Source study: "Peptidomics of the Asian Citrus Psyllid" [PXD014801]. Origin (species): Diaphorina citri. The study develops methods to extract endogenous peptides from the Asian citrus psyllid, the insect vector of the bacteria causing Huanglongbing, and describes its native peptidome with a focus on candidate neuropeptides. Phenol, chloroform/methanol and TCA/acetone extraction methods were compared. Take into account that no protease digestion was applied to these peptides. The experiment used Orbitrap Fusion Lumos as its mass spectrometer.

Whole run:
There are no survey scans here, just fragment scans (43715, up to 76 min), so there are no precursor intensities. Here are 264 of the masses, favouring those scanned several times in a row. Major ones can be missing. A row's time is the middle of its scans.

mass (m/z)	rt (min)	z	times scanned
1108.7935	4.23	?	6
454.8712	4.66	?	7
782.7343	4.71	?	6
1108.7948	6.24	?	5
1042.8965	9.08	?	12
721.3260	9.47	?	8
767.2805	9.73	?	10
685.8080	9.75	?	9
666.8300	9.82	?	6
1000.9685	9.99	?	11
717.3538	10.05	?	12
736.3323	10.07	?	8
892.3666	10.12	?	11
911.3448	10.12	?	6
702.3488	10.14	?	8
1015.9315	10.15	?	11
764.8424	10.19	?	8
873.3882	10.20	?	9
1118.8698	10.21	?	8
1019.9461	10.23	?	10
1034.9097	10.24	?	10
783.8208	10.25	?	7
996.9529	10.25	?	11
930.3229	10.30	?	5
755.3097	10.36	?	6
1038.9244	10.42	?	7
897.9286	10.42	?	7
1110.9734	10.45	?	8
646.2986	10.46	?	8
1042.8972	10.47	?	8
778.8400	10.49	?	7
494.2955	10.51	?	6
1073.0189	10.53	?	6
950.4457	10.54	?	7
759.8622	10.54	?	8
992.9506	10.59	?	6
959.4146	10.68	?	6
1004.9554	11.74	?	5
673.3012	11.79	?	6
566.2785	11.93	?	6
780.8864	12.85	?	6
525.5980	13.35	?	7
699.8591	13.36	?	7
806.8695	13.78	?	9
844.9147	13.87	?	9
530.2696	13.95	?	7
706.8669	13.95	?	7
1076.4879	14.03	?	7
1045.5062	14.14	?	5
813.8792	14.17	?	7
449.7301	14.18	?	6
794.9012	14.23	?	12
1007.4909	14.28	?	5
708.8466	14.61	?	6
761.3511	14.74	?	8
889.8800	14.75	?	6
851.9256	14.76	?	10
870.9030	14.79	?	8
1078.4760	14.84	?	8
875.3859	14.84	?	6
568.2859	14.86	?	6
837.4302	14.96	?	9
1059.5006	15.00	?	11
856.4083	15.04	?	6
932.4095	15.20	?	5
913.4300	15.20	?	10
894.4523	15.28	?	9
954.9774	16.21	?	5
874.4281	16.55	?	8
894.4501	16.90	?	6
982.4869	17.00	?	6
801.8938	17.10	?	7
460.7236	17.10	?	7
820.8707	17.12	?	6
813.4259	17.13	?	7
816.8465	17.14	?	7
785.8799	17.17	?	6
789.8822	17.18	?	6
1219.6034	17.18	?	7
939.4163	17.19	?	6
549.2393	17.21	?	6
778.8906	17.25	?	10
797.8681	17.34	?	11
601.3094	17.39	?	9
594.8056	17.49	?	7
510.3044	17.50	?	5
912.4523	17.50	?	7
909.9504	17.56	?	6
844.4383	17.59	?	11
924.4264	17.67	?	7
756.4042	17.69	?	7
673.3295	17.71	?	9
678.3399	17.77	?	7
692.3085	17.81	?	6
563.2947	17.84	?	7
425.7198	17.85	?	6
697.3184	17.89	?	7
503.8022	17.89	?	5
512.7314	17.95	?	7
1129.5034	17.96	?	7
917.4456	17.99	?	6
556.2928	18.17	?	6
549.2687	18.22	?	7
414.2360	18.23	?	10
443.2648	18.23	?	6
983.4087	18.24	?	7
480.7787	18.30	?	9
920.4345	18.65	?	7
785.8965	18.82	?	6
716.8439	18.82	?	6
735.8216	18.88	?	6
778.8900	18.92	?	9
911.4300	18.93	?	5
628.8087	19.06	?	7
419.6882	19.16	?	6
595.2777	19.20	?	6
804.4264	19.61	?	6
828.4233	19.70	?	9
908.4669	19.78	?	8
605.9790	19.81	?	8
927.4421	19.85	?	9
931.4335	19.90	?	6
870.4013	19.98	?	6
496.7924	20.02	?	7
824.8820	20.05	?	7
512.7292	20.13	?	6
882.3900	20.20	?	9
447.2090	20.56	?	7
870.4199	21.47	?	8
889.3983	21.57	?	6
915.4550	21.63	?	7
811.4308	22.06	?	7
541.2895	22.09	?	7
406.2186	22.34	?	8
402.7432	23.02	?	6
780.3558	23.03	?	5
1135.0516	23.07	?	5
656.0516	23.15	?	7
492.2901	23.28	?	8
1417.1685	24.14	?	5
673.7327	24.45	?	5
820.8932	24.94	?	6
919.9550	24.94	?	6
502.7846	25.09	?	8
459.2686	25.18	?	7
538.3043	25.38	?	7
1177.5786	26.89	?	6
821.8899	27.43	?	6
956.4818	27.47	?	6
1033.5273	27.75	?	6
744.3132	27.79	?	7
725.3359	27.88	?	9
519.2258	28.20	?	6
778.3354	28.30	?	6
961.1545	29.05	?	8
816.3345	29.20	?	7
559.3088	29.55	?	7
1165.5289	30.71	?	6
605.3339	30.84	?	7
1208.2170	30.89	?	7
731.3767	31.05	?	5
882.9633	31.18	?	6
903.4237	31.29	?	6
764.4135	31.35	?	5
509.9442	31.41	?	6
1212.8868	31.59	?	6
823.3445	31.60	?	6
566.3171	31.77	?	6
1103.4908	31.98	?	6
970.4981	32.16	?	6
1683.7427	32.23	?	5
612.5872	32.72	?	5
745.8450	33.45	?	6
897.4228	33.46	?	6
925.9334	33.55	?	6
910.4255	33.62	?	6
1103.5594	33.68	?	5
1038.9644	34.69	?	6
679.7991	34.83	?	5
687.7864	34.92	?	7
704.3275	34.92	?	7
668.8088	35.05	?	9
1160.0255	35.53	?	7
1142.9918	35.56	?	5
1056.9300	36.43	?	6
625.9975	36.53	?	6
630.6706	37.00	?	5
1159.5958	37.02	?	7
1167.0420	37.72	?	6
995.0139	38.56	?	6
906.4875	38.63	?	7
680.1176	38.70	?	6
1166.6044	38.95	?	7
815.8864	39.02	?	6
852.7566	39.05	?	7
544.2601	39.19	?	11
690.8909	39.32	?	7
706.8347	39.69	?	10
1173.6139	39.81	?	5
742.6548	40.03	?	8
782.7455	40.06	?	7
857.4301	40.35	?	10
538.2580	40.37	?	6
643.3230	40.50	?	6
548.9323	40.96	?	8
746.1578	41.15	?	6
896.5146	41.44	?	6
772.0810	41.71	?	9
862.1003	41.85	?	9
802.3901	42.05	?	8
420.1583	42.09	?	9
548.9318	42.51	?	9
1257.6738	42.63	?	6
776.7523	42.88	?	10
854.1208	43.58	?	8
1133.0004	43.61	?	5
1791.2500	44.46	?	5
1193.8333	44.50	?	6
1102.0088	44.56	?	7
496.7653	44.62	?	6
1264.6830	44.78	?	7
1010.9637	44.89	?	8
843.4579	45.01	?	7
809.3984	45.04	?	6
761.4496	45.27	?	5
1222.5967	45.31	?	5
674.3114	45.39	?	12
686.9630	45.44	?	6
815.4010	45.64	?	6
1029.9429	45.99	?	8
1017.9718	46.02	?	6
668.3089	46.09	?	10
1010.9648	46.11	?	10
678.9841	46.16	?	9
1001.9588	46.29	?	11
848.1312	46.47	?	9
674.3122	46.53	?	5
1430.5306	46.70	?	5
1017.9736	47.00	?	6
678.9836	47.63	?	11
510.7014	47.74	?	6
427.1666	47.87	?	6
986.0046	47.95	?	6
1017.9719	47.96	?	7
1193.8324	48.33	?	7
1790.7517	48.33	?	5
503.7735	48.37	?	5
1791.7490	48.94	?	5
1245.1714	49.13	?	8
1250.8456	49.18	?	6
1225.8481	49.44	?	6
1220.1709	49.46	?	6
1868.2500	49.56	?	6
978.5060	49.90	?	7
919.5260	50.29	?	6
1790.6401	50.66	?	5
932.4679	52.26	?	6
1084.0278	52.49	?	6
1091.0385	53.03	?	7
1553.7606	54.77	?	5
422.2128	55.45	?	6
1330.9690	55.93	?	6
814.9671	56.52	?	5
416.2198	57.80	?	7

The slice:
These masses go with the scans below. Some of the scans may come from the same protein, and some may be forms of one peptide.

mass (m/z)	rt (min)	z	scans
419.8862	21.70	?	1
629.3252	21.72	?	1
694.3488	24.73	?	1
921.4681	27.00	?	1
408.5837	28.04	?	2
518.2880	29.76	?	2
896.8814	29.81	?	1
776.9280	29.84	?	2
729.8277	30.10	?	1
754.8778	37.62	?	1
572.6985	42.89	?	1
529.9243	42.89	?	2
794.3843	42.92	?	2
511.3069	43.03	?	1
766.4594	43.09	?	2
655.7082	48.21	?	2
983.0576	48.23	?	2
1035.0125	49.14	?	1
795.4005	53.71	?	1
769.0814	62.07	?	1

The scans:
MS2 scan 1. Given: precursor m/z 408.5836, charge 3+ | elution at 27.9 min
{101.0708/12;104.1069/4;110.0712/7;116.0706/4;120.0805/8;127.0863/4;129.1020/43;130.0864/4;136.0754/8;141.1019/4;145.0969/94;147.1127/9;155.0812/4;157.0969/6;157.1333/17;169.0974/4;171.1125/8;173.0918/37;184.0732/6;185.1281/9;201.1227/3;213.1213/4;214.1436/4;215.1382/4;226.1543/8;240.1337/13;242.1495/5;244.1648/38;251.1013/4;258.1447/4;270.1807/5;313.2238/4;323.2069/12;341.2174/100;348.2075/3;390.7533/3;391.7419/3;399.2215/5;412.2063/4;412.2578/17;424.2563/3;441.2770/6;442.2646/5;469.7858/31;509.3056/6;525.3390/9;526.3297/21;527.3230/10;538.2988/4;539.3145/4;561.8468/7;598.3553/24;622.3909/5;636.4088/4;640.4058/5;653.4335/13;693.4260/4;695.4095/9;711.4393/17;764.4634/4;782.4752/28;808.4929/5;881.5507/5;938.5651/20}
Peak labels: 129.10: y1-H2O, 130.09: y1-NH3, 141.10: int(AP-CO), 145.10: a2, 147.11: y1, 155.08: b2-H2O, 157.10: int(GV), 157.13: int(AL-CO), 169.10: int(AP), 171.11: y3^2, 173.09: b2, 185.13: int(AL), 226.15: y2-H2O, 240.13: int(EK-H2O), 242.15: int(ALG), 244.16: y2, 258.14: int(EK), 270.18: int(LGV), 313.22: int(KLA), 323.21: y3-H2O, 341.22: y3, 391.74: y7^2, 399.22: int(LGVE), 412.26: y4, 424.26: b5-H2O, 441.28: y8^2, 442.26: b5, 469.79: y9^2, 525.34: y5, 526.33: y10^2, 539.31: b11^2, 561.85: y11^2, 636.41: y6-NH3, 653.43: y6, 764.46: y7-H2O, 782.48: y7, 881.55: y8, 938.57: y9
Leading candidate: TALGVEKLAPPK - 99%
Protein: Short-chain dehydrogenase/reductase family 16C member 6-like (LOC103504833, A0A3Q0IP36)

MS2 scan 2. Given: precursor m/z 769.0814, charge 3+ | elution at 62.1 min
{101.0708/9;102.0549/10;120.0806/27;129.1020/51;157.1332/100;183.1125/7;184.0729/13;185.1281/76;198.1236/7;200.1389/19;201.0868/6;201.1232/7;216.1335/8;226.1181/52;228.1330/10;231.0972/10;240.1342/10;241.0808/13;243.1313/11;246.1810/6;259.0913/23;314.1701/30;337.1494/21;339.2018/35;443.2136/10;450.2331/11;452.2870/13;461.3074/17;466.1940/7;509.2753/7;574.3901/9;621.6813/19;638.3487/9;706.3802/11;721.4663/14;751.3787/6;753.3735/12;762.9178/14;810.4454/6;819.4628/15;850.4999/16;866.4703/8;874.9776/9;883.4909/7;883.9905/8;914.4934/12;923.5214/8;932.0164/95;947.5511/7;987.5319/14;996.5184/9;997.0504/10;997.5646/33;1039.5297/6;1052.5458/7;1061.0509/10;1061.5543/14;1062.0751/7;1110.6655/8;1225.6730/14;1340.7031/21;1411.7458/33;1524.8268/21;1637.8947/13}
Peak labels: 101.07: imm(Q), 102.05: imm(E), 120.08: imm(F), 129.10: y1-H2O, 157.13: a2, 183.11: int(LS-H2O), 185.13: b2, 198.12: int(PQ-CO), 201.12: int(LS), 216.13: int(SK), 226.12: int(PQ), 231.10: int(EE-CO), 241.08: int(EE-H2O), 243.13: int(LE), 246.18: y2, 259.09: int(EE), 314.17: b3, 339.20: int(PQL), 443.21: b4, 452.29: int(PQLL), 461.31: y4, 574.39: y5, 638.35: int(PQLLAD), 706.38: y12^2, 721.47: y6, 762.92: y13^2, 810.45: y14-H2O^2, 819.46: y14^2, 850.50: y7, 874.98: y15-NH3^2, 883.49: y15^2, 883.99: y15^2 M+1, 932.02: y16^2, 987.53: y17-H2O^2, 997.56: y8, 1052.55: y18-NH3^2, 1061.05: y18^2, 1061.55: y18^2 M+1, 1110.67: y9, 1225.67: y10, 1340.70: y11, 1411.75: y12, 1524.83: y13, 1637.89: y14
Leading candidate: ALEEPQLLADDIFEFLSKVK - 99%
Protein: microsomal epoxide hydrolase (LOC103512380, A0A1S4EFE4)

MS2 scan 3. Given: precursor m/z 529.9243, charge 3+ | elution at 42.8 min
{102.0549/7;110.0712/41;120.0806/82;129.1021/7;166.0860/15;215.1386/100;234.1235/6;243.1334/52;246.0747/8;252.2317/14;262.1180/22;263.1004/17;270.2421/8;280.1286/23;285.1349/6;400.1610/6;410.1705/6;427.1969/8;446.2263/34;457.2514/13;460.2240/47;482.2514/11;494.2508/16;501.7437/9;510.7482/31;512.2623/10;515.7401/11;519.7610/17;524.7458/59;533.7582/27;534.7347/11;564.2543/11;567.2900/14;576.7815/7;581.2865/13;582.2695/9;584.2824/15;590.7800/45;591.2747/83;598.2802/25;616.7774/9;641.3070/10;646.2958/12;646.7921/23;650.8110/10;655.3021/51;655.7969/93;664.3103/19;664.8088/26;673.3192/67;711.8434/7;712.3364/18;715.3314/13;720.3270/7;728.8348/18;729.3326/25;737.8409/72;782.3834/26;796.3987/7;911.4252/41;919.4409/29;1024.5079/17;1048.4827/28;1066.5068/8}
Peak labels: 102.05: imm(E), 110.07: imm(H), 120.08: imm(F), 166.09: y1, 215.14: a2, 243.13: b2, 262.12: y2-H2O, 263.10: y2-NH3, 280.13: y2, 400.16: int(DHF), 410.17: y3-NH3, 427.20: y3, 564.25: y4, 581.29: b9^2, 582.27: int(RFYD), 616.78: y9^2, 664.31: y10-H2O^2, 664.81: y10-NH3^2, 673.32: y10^2, 711.84: b11^2, 728.83: y11-H2O^2, 729.33: y11-NH3^2, 737.84: y11^2, 1024.51: b8
Leading candidate: IELSRFYDHFNF - 99%
Protein: IDLSRF-like peptide isoform X1 (LOC103505449, A0A3Q0IK32)

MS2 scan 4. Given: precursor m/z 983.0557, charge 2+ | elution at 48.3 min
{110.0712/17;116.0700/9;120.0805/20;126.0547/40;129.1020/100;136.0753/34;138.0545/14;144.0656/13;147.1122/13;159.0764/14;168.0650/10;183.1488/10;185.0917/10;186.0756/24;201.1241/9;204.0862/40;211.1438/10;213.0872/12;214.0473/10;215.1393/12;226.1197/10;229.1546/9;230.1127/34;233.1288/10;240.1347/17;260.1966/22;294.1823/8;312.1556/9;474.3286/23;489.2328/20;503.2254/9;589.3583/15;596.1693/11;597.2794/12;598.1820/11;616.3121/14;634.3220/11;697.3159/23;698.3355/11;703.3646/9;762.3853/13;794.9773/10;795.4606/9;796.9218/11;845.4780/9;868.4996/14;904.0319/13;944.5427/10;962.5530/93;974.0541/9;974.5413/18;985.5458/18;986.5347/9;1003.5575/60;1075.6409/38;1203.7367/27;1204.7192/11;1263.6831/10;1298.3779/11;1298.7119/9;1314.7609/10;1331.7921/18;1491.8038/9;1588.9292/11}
Peak labels: 120.08: imm(F), 129.10: y1-H2O, 136.08: imm(Y), 147.11: y1, 159.08: b2, 183.15: int(LP-CO), 201.12: int(SL), 211.14: int(LP), 215.14: int(TL), 230.11: b3, 260.20: y2, 474.33: y4, 489.23: int(PYID), 503.23: b6-H2O, 589.36: y5, 616.31: b7-H2O, 634.32: b7, 703.36: int(PYIDTL), 762.39: b8, 794.98: y14^2, 796.92: b15^2, 868.50: y15^2, 904.03: y16^2, 944.54: y8-H2O, 962.55: y8, 974.05: parent-H2O^2, 974.54: parent-NH3^2, 985.55: b10-H2O, 986.53: b10-NH3, 1003.56: b10, 1075.64: y9, 1203.74: y10, 1263.68: b12, 1314.76: y11-NH3, 1331.79: y11, 1491.80: b14, 1588.93: y14
Leading candidate: SAAFGSLQKLPYIDTLLK - 99%
Protein: Cytochrome b-c1 complex subunit 2, mitochondrial (LOC103510564, A0A3Q0J125)

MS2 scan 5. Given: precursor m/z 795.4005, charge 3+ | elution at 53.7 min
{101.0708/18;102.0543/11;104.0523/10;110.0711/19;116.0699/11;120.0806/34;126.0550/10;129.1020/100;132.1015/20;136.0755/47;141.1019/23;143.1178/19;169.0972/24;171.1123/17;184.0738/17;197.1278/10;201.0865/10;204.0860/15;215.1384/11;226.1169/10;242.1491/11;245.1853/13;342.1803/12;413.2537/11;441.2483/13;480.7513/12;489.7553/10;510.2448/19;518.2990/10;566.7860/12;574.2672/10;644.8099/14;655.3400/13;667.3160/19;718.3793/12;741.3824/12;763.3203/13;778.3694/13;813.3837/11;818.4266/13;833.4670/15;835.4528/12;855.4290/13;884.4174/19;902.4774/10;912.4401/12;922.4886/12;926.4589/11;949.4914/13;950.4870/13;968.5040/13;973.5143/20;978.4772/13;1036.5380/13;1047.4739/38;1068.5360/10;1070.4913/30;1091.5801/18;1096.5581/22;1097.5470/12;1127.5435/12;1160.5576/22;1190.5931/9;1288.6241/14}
Peak labels: 101.07: imm(Q), 102.05: imm(E), 104.05: imm(M), 120.08: imm(F), 132.10: y1, 136.08: imm(Y), 141.10: a2, 169.10: b2, 226.12: b3, 245.19: y2, 644.81: b12^2, 813.38: b8, 884.42: b9, 912.44: b16^2, 949.49: y8, 950.49: y8 M+1, 1047.47: b10, 1070.49: b19^2, 1096.56: y9, 1160.56: b11, 1288.62: b12
Leading candidate: APGQTKDDAYLQFMKEMQGLL - 90%
Protein: WW domain-binding protein 11 (LOC103512779, A0A1S3D6Z1)

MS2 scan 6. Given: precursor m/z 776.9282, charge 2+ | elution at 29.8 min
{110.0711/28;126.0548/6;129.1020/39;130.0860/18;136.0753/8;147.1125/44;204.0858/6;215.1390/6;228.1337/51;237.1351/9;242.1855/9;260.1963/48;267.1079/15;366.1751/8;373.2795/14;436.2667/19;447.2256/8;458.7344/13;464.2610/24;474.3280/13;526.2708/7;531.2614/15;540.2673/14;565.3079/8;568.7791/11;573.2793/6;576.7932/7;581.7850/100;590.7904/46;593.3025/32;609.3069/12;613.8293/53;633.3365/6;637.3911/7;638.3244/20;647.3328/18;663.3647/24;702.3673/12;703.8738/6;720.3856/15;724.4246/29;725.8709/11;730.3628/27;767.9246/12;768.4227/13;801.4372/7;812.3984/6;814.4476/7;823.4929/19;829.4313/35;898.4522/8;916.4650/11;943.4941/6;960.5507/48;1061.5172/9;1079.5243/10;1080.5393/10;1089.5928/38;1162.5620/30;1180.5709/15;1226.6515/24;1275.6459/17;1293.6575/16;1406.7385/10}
Peak labels: 110.07: imm(H), 129.10: y1-H2O, 130.09: y1-NH3, 136.08: imm(Y), 147.11: y1, 215.14: int(TL), 228.13: b2, 237.14: int(VH), 242.19: y2-H2O, 260.20: y2, 267.11: int(HE), 366.18: int(VHE), 373.28: y3, 436.27: a4, 458.73: b8^2, 464.26: b4, 474.33: y4, 531.26: b9-H2O^2, 540.27: b9^2, 565.31: a5, 581.79: b10-H2O^2, 590.79: b10^2, 593.30: b5, 613.83: y10^2, 637.39: y5, 638.32: b11-H2O^2, 647.33: b11^2, 663.36: y11^2, 702.37: a6, 703.87: b12^2, 720.39: y12^2, 724.42: y6, 730.36: b6, 767.92: parent-H2O^2, 768.42: parent-H2O^2 M+1, 801.44: a7, 812.40: b7-NH3, 823.49: y7, 829.43: b7, 898.45: b8-H2O, 916.47: b8, 960.55: y8, 1061.52: b9-H2O, 1079.52: b9, 1089.59: y9, 1162.56: b10-H2O, 1180.57: b10, 1226.65: y10, 1275.65: b11-H2O, 1293.66: b11, 1406.74: b12
Leading candidate: LNVHEHVSYTLLK - 99%
Protein: Succinate--CoA ligase [ADP-forming] subunit beta, mitochondrial (LOC103507361, A0A1S3CXT8)

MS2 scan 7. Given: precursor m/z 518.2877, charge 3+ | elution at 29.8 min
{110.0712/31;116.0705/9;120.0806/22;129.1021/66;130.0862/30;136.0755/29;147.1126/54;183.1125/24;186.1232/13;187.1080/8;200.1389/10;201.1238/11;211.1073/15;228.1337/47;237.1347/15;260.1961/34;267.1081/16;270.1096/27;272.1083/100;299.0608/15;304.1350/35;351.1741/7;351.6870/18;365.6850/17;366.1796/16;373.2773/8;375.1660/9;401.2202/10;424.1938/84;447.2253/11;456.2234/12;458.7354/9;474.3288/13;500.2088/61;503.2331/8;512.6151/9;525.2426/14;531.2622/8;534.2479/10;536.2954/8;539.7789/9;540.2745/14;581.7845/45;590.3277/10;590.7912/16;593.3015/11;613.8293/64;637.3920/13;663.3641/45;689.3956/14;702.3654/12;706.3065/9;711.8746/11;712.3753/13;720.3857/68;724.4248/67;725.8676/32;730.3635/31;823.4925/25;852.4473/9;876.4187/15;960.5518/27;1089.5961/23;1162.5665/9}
Same neutral mass as scan 6, at another charge and at about the same time. Shared peaks include that scan's y5, y6, y7, y8, y9, y10^2, y11^2 and y12^2.
Peak labels: 110.07: imm(H), 129.10: y1-H2O, 130.09: y1-NH3, 136.08: imm(Y), 147.11: y1, 187.11: int(VS), 200.14: a2, 211.11: b2-NH3, 228.13: b2, 237.13: int(VH), 260.20: y2, 267.11: int(HE), 365.69: b6^2, 366.18: int(VHE), 373.28: y3, 458.74: b8^2, 474.33: y4, 503.23: int(VHEH), 512.62: parent-NH3^3, 531.26: b9-H2O^2, 536.30: y9-H2O^2, 581.78: b10-H2O^2, 590.79: b10^2, 593.30: b5, 613.83: y10^2, 637.39: y5, 663.36: y11^2, 702.37: a6, 711.87: y12-NH3^2, 712.38: y12-NH3^2 M+1, 720.39: y12^2, 724.42: y6, 730.36: b6, 823.49: y7, 960.55: y8, 1089.60: y9, 1162.57: b10-H2O
Leading candidate: LNVHEHVSYTLLK - 99%
Protein: Succinate--CoA ligase [ADP-forming] subunit beta, mitochondrial (LOC103507361, A0A1S3CXT8)

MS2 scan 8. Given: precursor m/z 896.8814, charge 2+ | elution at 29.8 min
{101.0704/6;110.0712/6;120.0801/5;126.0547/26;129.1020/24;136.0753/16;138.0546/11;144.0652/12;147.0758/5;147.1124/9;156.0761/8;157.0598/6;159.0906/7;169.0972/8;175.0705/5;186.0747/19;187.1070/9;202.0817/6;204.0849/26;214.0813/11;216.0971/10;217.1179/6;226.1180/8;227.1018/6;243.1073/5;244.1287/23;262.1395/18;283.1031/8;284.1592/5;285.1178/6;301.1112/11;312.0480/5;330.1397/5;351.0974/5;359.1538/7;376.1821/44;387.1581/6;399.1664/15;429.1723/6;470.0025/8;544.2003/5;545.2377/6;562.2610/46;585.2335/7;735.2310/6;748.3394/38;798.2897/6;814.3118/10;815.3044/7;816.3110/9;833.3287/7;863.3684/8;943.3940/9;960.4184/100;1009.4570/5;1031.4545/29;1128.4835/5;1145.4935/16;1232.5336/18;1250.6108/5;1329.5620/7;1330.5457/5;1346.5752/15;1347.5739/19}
Peak labels: 101.07: imm(Q), 129.10: y1-H2O, 147.08: int(SS-CO), 147.11: y1, 157.06: int(SS-H2O), 159.09: imm(W), 169.10: int(AP), 175.07: int(SS), 202.08: int(NS), 214.08: b3-H2O, 216.10: int(SQ), 243.11: int(QN), 244.13: y2-H2O, 262.14: y2, 301.11: b4-H2O, 330.14: int(SQN), 359.15: y3-NH3, 376.18: y3, 387.16: int(NSNA), 399.17: int(PDW), 429.17: b5-H2O, 544.20: b6-NH3, 545.24: y4-NH3, 562.26: y4, 748.34: y5, 814.31: int(PDWWND), 816.31: b9-NH3, 833.33: b9, 863.37: y6, 943.39: y7-NH3, 960.42: y7, 1031.45: y8, 1145.49: y9, 1232.53: y10, 1346.58: y11, 1347.57: y11 M+1
Leading candidate: GSSSQNSNAPDWWNDK - 99%
Protein: RNA helicase (LOC103510136, A0A3Q0IUZ6)

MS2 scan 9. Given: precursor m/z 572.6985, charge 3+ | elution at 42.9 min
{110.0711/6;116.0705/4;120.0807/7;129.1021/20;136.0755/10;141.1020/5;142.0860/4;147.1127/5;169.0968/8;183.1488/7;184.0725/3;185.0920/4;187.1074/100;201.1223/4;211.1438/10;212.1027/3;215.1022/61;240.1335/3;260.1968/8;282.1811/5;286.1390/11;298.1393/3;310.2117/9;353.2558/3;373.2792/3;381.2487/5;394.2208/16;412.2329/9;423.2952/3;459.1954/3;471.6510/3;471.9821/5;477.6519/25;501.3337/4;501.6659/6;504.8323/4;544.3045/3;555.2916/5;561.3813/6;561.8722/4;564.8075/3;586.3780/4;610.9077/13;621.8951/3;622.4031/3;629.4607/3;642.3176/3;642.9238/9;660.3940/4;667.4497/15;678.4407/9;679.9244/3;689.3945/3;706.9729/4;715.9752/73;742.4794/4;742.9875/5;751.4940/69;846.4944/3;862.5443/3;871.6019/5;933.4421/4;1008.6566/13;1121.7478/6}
Peak labels: 110.07: imm(H), 129.10: y1-H2O, 141.10: int(AP-CO), 147.11: y1, 169.10: int(AP), 183.15: int(PL-CO), 187.11: a2, 211.14: int(PL), 215.10: b2, 260.20: y2, 282.18: int(APL), 286.14: b3, 310.21: int(PLV), 373.28: y3, 381.25: int(VAPL), 423.30: int(PLVI), 477.65: y12^3, 501.33: y13^3, 501.67: y13^3 M+1, 504.83: y8^2, 544.30: b10^2, 610.91: y10^2, 667.45: y11^2, 689.39: int(PLVIHE), 706.97: y12-H2O^2, 715.98: y12^2, 742.99: y13-NH3^2, 751.49: y13^2, 871.60: y7, 1008.66: y8, 1121.75: y9
Leading candidate: DVAPLVIHEIKKIIK - 99%
Protein: Uncharacterized protein LOC103513455 (LOC103513455, A0A1S3D8G3)

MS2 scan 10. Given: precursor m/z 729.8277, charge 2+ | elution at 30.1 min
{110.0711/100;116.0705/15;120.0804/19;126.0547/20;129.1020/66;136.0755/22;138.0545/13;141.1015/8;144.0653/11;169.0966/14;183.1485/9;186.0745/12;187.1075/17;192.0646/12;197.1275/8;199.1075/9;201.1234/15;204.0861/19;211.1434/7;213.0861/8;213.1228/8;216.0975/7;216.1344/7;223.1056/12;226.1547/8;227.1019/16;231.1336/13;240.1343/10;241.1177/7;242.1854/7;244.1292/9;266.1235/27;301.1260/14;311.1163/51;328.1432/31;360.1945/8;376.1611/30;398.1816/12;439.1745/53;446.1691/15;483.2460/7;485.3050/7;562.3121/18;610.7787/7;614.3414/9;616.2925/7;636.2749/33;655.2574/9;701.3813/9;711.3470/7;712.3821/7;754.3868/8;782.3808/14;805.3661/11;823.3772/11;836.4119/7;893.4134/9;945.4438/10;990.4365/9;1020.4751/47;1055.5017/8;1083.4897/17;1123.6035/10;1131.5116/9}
Peak labels: 110.07: imm(H), 136.08: imm(Y), 311.12: b2, 376.16: y3, 398.18: int(PYH), 439.17: b3, 610.78: b10^2, 636.27: y5, 805.37: b7-H2O, 823.38: b7, 1020.48: y9, 1055.50: a9, 1083.49: b9, 1131.51: y10-NH3
Leading candidate: [Acetyl]-MHQPSSLPYHYG - 90%
Protein: Protein transport protein Sec24A isoform X1 (LOC103505489, A0A1S4E6Q8)

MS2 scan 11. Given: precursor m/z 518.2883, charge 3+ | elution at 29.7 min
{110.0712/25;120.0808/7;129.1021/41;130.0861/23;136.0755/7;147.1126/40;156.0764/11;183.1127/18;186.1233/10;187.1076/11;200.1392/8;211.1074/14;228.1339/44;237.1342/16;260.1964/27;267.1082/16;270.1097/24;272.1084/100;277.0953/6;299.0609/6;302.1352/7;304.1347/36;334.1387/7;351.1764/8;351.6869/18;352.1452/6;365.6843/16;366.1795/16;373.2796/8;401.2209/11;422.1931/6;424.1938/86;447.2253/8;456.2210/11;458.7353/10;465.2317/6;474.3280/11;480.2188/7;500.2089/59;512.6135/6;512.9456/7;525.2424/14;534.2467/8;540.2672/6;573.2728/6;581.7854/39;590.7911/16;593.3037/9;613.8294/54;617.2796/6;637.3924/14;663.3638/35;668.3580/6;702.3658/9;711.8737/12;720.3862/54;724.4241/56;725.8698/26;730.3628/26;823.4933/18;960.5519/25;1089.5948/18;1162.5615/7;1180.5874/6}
Same neutral mass as scan 6, at another charge and at about the same time. Recurring here: scan 6's y5, y6, y7, y8, y9, y10^2, y11^2 and y12^2.
Peak labels: 110.07: imm(H), 129.10: y1-H2O, 130.09: y1-NH3, 136.08: imm(Y), 147.11: y1, 187.11: int(VS), 200.14: a2, 211.11: b2-NH3, 228.13: b2, 237.13: int(VH), 260.20: y2, 267.11: int(HE), 351.18: int(NVH), 365.68: b6^2, 366.18: int(VHE), 373.28: y3, 458.74: b8^2, 465.23: int(SYTL), 474.33: y4, 480.22: int(NVHE), 512.61: parent-NH3^3, 512.95: parent-NH3^3 M+1, 540.27: b9^2, 581.79: b10-H2O^2, 590.79: b10^2, 593.30: b5, 613.83: y10^2, 637.39: y5, 663.36: y11^2, 702.37: a6, 711.87: y12-NH3^2, 720.39: y12^2, 724.42: y6, 730.36: b6, 823.49: y7, 960.55: y8, 1089.59: y9, 1162.56: b10-H2O
Leading candidate: LNVHEHVSYTLLK - 99%
Protein: Succinate--CoA ligase [ADP-forming] subunit beta, mitochondrial (LOC103507361, A0A1S3CXT8)

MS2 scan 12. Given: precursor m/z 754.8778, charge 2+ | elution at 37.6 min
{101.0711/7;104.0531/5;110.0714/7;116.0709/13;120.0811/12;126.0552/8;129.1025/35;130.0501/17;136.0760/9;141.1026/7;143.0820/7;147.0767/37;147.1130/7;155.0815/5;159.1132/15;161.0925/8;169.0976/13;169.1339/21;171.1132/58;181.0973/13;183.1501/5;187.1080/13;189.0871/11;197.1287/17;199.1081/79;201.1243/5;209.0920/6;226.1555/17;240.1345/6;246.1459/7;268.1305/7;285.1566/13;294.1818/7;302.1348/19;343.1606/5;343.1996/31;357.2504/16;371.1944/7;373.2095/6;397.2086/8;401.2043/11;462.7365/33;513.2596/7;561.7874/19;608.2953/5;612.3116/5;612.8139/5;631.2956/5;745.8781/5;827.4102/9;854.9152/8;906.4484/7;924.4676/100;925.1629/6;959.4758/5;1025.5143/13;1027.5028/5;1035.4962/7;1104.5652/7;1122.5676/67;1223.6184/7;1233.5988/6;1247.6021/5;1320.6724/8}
Peak labels: 104.05: imm(M), 120.08: imm(F), 129.10: y1-H2O, 147.11: y1, 161.09: a2, 189.09: b2, 268.13: b3-H2O, 294.18: y2, 397.21: int(TPTP), 462.74: y8^2, 513.26: y9^2, 561.79: y10^2, 612.31: y11^2, 612.81: y11^2 M+1, 631.30: int(PAPSFM), 745.88: parent-H2O^2, 827.41: y7, 906.45: y8-H2O, 924.47: y8, 1025.51: y9, 1104.57: y10-H2O, 1122.57: y10, 1223.62: y11, 1320.67: y12
Leading candidate: STPTPTPAPSFMFK - 99%
Protein: Nuclear pore complex protein Nup153 (LOC103516372, A0A3Q0J7Z5)

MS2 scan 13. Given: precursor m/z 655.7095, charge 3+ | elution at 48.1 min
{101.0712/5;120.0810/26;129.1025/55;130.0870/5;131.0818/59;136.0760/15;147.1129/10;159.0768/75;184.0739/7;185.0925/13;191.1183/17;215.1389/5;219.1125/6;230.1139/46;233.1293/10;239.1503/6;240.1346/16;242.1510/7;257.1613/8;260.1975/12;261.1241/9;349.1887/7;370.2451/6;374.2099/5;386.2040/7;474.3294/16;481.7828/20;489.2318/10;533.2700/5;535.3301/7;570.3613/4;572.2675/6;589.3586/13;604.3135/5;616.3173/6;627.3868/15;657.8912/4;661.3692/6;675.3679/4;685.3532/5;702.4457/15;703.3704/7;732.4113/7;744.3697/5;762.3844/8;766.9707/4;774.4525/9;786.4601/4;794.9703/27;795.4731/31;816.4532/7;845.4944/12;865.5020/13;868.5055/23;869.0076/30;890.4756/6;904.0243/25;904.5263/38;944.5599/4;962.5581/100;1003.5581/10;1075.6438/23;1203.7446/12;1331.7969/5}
The same neutral mass as scan 4, at another charge and at about the same time. Shared peaks include scan 4's y5, y8, y9, y10, y11, y14^2, y15^2 and y16^2.
Peak labels: 101.07: imm(Q), 120.08: imm(F), 129.10: y1-H2O, 130.09: y1-NH3, 131.08: a2, 136.08: imm(Y), 147.11: y1, 159.08: b2, 191.12: int(AF-CO), 215.14: int(TL), 219.11: int(AF), 230.11: b3, 233.13: int(PY-CO), 242.15: int(LQ), 257.16: int(QK), 260.20: y2, 261.12: int(PY), 370.25: int(LQK), 374.21: int(LPY), 386.20: int(GSLQ), 474.33: y4, 481.78: y8^2, 489.23: int(PYID), 589.36: y5, 657.89: y11-NH3^2, 702.45: y6, 703.37: int(PYIDTL), 744.37: b8-H2O, 762.38: b8, 786.46: y14-NH3^2, 794.97: y14^2, 795.47: y14^2 M+1, 865.50: y7, 868.51: y15^2, 869.01: y15^2 M+1, 890.48: b9, 904.02: y16^2, 904.53: y16^2 M+1, 962.56: y8, 1003.56: b10, 1075.64: y9, 1203.74: y10, 1331.80: y11
Leading candidate: SAAFGSLQKLPYIDTLLK - 99%
Protein: Cytochrome b-c1 complex subunit 2, mitochondrial (LOC103510564, A0A3Q0J125)

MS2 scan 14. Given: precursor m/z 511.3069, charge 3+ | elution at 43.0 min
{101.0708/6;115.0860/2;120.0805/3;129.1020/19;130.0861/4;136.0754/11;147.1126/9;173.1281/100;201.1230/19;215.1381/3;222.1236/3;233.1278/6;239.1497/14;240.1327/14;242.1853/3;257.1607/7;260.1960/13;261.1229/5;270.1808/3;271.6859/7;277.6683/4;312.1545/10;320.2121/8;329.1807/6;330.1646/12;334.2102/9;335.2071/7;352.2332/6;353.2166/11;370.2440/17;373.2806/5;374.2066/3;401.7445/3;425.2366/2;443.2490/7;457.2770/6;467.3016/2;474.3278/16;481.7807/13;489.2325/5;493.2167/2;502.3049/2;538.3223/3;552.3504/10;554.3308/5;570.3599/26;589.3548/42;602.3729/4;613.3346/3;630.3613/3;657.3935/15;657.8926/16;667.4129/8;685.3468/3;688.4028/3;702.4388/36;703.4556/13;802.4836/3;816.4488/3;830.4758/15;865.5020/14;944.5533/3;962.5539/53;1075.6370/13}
Against scan 4, this peptide measures about 433.20 Da lighter. Recurring here: scan 4's y1, y2, y4, y5, y8 and y9. Shifted by that mass: that scan's b7 to 201.12 (b2 here), b8 to 329.18 (b3 here), b10 to 570.36 (b5 here), b12 to 830.48 (b7 here).
Peak labels: 101.07: imm(Q), 129.10: y1-H2O, 130.09: y1-NH3, 136.08: imm(Y), 147.11: y1, 173.13: a2, 201.12: b2, 215.14: int(TL), 233.13: int(PY-CO), 242.19: y2-H2O, 257.16: int(QK), 260.20: y2, 261.12: int(PY), 312.15: b3-NH3, 329.18: b3, 330.16: int(IDT), 334.21: b6^2, 370.24: int(LQK), 373.28: y3, 374.21: int(LPY), 443.25: int(IDTL), 457.28: b4, 474.33: y4, 481.78: y8^2, 489.23: int(PYID), 502.30: int(KLPY), 538.32: y9^2, 552.35: b5-H2O, 570.36: b5, 589.35: y5, 602.37: y10^2, 657.39: y11-H2O^2, 657.89: y11-NH3^2, 667.41: b6, 702.44: y6, 802.48: a7, 830.48: b7, 865.50: y7, 962.55: y8, 1075.64: y9
Leading candidate: SLQKLPYIDTLLK - 99%
Protein: Cytochrome b-c1 complex subunit 2, mitochondrial (LOC103510564, A0A3Q0J125)

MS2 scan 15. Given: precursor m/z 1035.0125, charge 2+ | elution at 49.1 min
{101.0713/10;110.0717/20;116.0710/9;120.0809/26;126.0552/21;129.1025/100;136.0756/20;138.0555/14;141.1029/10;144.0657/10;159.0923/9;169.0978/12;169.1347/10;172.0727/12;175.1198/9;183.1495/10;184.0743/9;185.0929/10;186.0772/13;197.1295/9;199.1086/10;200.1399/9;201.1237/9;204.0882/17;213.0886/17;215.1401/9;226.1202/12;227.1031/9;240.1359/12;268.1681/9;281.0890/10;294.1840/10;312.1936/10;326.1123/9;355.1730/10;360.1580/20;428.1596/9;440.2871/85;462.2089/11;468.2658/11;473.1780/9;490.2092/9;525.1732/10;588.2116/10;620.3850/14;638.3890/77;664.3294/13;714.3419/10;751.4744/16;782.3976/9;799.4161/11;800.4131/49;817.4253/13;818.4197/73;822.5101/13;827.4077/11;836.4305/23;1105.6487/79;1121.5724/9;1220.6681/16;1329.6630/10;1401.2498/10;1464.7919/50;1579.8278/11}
Peak labels: 120.08: imm(F), 129.10: y1-H2O, 159.09: imm(W), 172.07: b2, 294.18: int(PPV), 312.19: int(IPT), 326.11: b4-NH3, 360.16: int(FDP), 440.29: y4, 462.21: a5, 468.27: int(PWAI), 473.18: b5-NH3, 490.21: b5, 588.21: b6-NH3, 620.39: y6-H2O, 638.39: y6, 751.47: y7, 822.51: y8, 1105.65: y10, 1220.67: y11, 1464.79: y13, 1579.83: y14
Leading candidate: GNGNFDPFDPWAIPTPPVK - 99%
Protein: Endophilin-A (LOC103510242, A0A3Q0J0A9)

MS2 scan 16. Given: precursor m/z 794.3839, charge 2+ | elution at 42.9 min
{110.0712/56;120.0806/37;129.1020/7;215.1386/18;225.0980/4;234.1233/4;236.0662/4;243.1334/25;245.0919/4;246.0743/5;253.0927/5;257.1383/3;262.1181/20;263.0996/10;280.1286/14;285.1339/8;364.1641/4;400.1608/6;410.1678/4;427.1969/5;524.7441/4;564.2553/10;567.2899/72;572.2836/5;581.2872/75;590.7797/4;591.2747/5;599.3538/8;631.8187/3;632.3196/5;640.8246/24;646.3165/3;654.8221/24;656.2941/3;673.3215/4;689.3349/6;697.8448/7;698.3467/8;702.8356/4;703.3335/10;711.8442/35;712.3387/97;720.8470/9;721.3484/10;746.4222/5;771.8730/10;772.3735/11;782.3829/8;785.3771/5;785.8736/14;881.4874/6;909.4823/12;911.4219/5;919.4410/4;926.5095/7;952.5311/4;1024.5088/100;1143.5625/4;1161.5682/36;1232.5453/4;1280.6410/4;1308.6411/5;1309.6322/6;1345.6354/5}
Same neutral mass as scan 3, in a different charge state and at about the same time. Recurring here: that scan's b2, b8, b9^2, b11^2, y2, y3, y4 and y10^2.
Peak labels: 110.07: imm(H), 120.08: imm(F), 215.14: a2, 225.10: int(DH-CO), 243.13: b2, 253.09: int(DH), 257.14: int(HF-CO), 262.12: y2-H2O, 263.10: y2-NH3, 280.13: y2, 285.13: int(HF), 400.16: int(DHF), 410.17: y3-NH3, 427.20: y3, 564.26: y4, 572.28: b9-H2O^2, 581.29: b9^2, 599.35: b5, 654.82: b10^2, 673.32: y10^2, 702.84: b11-H2O^2, 703.33: b11-NH3^2, 711.84: b11^2, 746.42: b6, 785.38: parent-H2O^2, 785.87: parent-NH3^2, 881.49: a7, 909.48: b7, 1024.51: b8, 1143.56: b9-H2O, 1161.57: b9, 1232.55: y9, 1280.64: a10, 1308.64: b10, 1345.64: y10
Leading candidate: IELSRFYDHFNF - 99%
Protein: IDLSRF-like peptide isoform X1 (LOC103505449, A0A3Q0IK32)

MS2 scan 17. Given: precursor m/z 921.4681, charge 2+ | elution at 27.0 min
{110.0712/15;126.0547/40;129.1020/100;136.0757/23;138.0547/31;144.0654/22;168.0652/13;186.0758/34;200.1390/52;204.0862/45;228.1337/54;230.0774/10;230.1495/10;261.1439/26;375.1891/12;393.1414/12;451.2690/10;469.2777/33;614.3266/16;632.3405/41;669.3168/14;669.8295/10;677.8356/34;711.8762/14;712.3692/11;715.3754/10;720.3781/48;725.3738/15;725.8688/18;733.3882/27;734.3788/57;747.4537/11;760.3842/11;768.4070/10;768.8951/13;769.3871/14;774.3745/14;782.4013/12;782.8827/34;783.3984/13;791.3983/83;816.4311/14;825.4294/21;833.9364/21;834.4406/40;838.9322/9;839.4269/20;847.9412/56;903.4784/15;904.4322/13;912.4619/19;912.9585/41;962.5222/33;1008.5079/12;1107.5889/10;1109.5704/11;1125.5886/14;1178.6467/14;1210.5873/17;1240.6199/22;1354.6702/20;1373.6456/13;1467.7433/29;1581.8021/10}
Peak labels: 136.08: imm(Y), 200.14: int(NI-CO), 228.13: int(NI), 230.08: int(DN), 230.15: int(TK), 261.14: y2, 375.19: y3, 393.14: int(YDN), 451.27: b4-H2O, 469.28: b4, 614.33: b5-H2O, 632.34: b5, 669.32: b11-NH3^2, 677.84: b11^2, 715.38: b6-H2O, 725.37: b12-H2O^2, 725.87: b12-NH3^2, 733.39: b6, 734.38: b12^2, 782.40: b13-H2O^2, 782.88: b13-NH3^2, 791.40: b13^2, 816.43: b7-H2O, 834.44: b7, 838.93: b14-H2O^2, 839.43: b14-NH3^2, 847.94: b14^2, 912.46: parent-H2O^2, 912.96: parent-NH3^2, 962.52: b8, 1008.51: y8, 1107.59: b9-H2O, 1125.59: b9, 1210.59: y10, 1240.62: b10, 1354.67: b11, 1373.65: y11, 1467.74: b12, 1581.80: b13
Leading candidate: [Gln->pyro-Glu]-QTKKYTTKYDNINLE - 99%
Protein: Chemosensory protein 4 (CSP4, A0A7T3R153)

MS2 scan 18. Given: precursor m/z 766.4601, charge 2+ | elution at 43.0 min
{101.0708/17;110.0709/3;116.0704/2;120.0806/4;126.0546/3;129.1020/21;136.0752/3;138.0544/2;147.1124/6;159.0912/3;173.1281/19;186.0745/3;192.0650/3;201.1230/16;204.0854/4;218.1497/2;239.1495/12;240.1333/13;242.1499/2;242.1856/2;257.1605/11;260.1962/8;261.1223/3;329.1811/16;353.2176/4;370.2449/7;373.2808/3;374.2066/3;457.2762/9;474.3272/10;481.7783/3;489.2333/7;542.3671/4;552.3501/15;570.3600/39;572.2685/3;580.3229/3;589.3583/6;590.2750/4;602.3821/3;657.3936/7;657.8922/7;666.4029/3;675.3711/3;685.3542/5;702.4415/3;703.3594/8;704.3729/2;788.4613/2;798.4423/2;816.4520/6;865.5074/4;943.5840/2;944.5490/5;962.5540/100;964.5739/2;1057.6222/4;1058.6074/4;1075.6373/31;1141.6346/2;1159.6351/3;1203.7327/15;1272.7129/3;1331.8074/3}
Same neutral mass as scan 14, at another charge and at about the same time. The peaks in common include scan 14's y3, y4, y5, y6, y7, y8, y8^2 and y9.
Peak labels: 101.07: imm(Q), 129.10: y1-H2O, 136.08: imm(Y), 147.11: y1, 173.13: a2, 201.12: b2, 242.15: int(LQ), 242.19: y2-H2O, 257.16: int(QK), 260.20: y2, 261.12: int(PY), 329.18: b3, 370.24: int(LQK), 373.28: y3, 374.21: int(LPY), 457.28: b4, 474.33: y4, 481.78: y8^2, 489.23: int(PYID), 542.37: a5, 552.35: b5-H2O, 570.36: b5, 580.32: b10^2, 589.36: y5, 657.39: y11-H2O^2, 657.89: y11-NH3^2, 666.40: y11^2, 702.44: y6, 865.51: y7, 944.55: y8-H2O, 962.55: y8, 1057.62: y9-H2O, 1075.64: y9, 1159.64: b10, 1203.73: y10, 1272.71: b11
Leading candidate: SLQKLPYIDTLLK - 99%
Protein: Cytochrome b-c1 complex subunit 2, mitochondrial (LOC103510564, A0A3Q0J125)

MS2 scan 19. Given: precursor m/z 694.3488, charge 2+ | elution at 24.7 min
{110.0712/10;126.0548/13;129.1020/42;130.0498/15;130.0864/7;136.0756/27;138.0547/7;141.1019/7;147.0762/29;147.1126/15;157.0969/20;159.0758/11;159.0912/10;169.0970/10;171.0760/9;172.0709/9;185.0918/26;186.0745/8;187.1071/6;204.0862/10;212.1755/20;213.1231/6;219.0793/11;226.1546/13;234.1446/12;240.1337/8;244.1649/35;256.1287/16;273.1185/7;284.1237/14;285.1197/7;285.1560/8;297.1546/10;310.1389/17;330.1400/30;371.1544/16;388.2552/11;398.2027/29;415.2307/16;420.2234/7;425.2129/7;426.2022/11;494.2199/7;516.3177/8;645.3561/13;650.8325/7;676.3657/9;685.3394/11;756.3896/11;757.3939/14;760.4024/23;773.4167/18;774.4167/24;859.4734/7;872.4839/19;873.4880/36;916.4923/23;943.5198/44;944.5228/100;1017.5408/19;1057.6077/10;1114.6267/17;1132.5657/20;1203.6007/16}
Peak labels: 129.10: y1-H2O, 130.09: y1-NH3, 147.11: y1, 157.10: a2, 185.09: b2, 226.15: y2-H2O, 244.16: y2, 256.13: b3, 284.12: int(PAD), 285.16: int(GVQ), 371.15: b4, 650.83: y13^2, 685.34: parent-H2O^2, 760.40: y7, 859.47: y8, 916.49: y9, 1017.54: y10, 1132.57: y11, 1203.60: y12
Leading candidate: SPADTGVGVQTMPK - 99%
Protein: Protein lingerer (LOC103517494, A0A3Q0JAC5)

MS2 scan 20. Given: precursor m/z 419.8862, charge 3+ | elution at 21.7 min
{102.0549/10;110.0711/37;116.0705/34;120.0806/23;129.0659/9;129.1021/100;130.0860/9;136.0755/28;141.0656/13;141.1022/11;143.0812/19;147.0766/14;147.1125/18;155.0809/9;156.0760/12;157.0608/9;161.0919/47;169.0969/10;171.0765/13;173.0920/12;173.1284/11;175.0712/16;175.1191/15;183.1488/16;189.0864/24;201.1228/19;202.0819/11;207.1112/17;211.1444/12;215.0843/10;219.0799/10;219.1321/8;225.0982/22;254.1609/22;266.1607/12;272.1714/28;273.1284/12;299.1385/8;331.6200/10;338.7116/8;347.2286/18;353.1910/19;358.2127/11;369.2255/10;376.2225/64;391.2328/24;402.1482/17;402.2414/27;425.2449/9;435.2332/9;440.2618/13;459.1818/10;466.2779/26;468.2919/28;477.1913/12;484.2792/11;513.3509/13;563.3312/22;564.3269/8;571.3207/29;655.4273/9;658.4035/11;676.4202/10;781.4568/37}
Peak labels: 110.07: imm(H), 161.09: a2, 171.08: b2-H2O, 189.09: b2, 201.12: y2-H2O, 219.13: y2, 347.23: y3, 353.19: int(SHK), 391.23: y7^2, 435.23: int(PLSH), 459.18: b5-H2O, 466.28: y4-H2O, 477.19: b5, 484.28: y4, 563.33: int(PLSHK), 571.32: y5, 781.46: y7
Leading candidate: TSSSNPLSHKLS - 99%
Protein: Protein lingerer (LOC103517494, A0A3Q0JAC5)

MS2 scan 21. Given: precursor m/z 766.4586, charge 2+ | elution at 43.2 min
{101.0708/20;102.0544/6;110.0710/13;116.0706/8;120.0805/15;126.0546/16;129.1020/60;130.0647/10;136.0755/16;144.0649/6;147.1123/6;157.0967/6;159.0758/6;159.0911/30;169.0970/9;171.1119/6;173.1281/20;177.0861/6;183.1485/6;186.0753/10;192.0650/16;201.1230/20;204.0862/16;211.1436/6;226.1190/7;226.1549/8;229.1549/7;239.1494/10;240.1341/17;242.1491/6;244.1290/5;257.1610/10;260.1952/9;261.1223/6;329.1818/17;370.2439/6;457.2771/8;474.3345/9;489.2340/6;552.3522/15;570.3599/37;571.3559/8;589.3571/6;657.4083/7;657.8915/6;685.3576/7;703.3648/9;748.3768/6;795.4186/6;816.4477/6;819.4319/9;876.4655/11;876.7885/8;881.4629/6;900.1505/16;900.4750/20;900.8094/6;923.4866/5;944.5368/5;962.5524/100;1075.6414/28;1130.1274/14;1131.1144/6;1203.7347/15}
Same precursor as scan 18 and at about the same time. Shared peaks include scan 18's b5, y1, y2, y4, y5, y8, y9 and y10.
Peak labels: 101.07: imm(Q), 129.10: y1-H2O, 136.08: imm(Y), 147.11: y1, 173.13: a2, 201.12: b2, 260.20: y2, 329.18: b3, 370.24: int(LQK), 457.28: b4, 474.33: y4, 489.23: int(PYID), 552.35: b5-H2O, 570.36: b5, 589.36: y5, 657.89: y11-NH3^2, 703.36: int(PYIDTL), 944.54: y8-H2O, 962.55: y8, 1075.64: y9, 1203.73: y10
Leading candidate: SLQKLPYIDTLLK - 99%
Protein: Cytochrome b-c1 complex subunit 2, mitochondrial (LOC103510564, A0A3Q0J125)

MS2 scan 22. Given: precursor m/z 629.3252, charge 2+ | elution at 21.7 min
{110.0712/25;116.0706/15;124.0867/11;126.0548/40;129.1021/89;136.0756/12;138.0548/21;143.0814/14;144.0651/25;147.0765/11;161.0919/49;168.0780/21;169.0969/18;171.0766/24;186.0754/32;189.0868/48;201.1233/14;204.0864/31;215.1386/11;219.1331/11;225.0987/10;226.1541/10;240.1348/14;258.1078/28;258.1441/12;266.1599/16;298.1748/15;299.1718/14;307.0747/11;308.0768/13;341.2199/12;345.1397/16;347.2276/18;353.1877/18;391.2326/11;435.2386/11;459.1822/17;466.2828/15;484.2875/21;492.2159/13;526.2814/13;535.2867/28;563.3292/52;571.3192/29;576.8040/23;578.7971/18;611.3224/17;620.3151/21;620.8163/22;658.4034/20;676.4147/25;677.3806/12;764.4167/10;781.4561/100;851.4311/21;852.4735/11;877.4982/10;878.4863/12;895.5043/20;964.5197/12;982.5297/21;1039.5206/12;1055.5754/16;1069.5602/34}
Same neutral mass as scan 20, in a different charge state and at about the same time. The peaks in common include scan 20's b2, y2, y3, y4, y5, y7 and y7^2.
Peak labels: 110.07: imm(H), 161.09: a2, 171.08: b2-H2O, 189.09: b2, 201.12: y2-H2O, 219.13: y2, 225.10: int(SH), 258.11: b3-H2O, 266.16: int(HK), 298.17: int(PLS), 345.14: b4-H2O, 347.23: y3, 391.23: y7^2, 459.18: b5-H2O, 466.28: y4-H2O, 484.29: y4, 526.28: y10-H2O^2, 535.29: y10^2, 563.33: int(PLSHK), 571.32: y5, 576.80: b11^2, 578.80: y11^2, 620.32: parent-H2O^2, 620.82: parent-NH3^2, 676.41: int(PLSHKL), 781.46: y7, 877.50: y8-H2O, 878.49: y8-NH3, 895.50: y8, 964.52: y9-H2O, 982.53: y9, 1039.52: b10, 1069.56: y10
Leading candidate: TSSSNPLSHKLS - 99%
Protein: Protein lingerer (LOC103517494, A0A3Q0JAC5)

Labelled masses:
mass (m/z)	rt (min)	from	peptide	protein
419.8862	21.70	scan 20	TSSSNPLSHKLS	Protein lingerer (A0A3Q0JAC5)
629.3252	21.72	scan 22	TSSSNPLSHKLS	Protein lingerer (A0A3Q0JAC5)
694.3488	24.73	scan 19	SPADTGVGVQTMPK	Protein lingerer (A0A3Q0JAC5)
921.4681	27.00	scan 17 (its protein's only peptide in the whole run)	[Gln->pyro-Glu]-QTKKYTTKYDNINLE	CSP4 (rests on one peptide)
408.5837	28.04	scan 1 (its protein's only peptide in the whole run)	TALGVEKLAPPK	Short-chain dehydrogenase/reductase family 16C member 6-like (A0A3Q0IP36) (rests on one peptide)
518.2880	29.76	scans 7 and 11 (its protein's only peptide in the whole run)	LNVHEHVSYTLLK	Succinate--CoA ligase [ADP-forming] subunit beta, mitochondrial (A0A1S3CXT8) (rests on one peptide)
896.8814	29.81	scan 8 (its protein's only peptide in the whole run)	GSSSQNSNAPDWWNDK	RNA helicase (A0A3Q0IUZ6) (rests on one peptide)
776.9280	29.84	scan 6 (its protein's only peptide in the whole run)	LNVHEHVSYTLLK	Succinate--CoA ligase [ADP-forming] subunit beta, mitochondrial (A0A1S3CXT8) (rests on one peptide)
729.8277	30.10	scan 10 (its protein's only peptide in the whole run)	[Acetyl]-MHQPSSLPYHYG	Protein transport protein Sec24A isoform X1 (A0A1S4E6Q8) (rests on one peptide)
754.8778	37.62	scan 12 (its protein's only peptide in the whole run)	STPTPTPAPSFMFK	Nuclear pore complex protein Nup153 (A0A3Q0J7Z5) (rests on one peptide)
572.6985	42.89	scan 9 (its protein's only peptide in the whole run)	DVAPLVIHEIKKIIK	Uncharacterized protein LOC103513455 (A0A1S3D8G3) (rests on one peptide)
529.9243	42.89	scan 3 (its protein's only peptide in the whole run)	IELSRFYDHFNF	IDLSRF-like peptide isoform X1 (A0A3Q0IK32) (rests on one peptide)
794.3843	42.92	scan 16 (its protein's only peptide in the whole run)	IELSRFYDHFNF	IDLSRF-like peptide isoform X1 (A0A3Q0IK32) (rests on one peptide)
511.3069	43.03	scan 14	SLQKLPYIDTLLK	Cytochrome b-c1 complex subunit 2, mitochondrial (A0A3Q0J125)
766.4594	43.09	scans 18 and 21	SLQKLPYIDTLLK	Cytochrome b-c1 complex subunit 2, mitochondrial (A0A3Q0J125)
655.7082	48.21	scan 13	SAAFGSLQKLPYIDTLLK	Cytochrome b-c1 complex subunit 2, mitochondrial (A0A3Q0J125)
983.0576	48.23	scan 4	SAAFGSLQKLPYIDTLLK	Cytochrome b-c1 complex subunit 2, mitochondrial (A0A3Q0J125)
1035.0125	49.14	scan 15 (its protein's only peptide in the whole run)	GNGNFDPFDPWAIPTPPVK	Endophilin-A (A0A3Q0J0A9) (rests on one peptide)
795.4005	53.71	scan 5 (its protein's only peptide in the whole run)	APGQTKDDAYLQFMKEMQGLL	WW domain-binding protein 11 (A0A1S3D6Z1) (rests on one peptide)
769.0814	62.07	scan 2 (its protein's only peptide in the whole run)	ALEEPQLLADDIFEFLSKVK	microsomal epoxide hydrolase (A0A1S4EFE4) (rests on one peptide)

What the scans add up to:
- Scans 4, 13, 14, 18 and 21: 2 peptides of Cytochrome b-c1 complex subunit 2, mitochondrial (LOC103510564, A0A3Q0J125). These scans cover residues 368-385 of its 385 residues.
- Scans 19, 20 and 22: 2 peptides of Protein lingerer (LOC103517494, A0A3Q0JAC5). These scans cover residues 569-582 and 783-794 of its 1088 residues.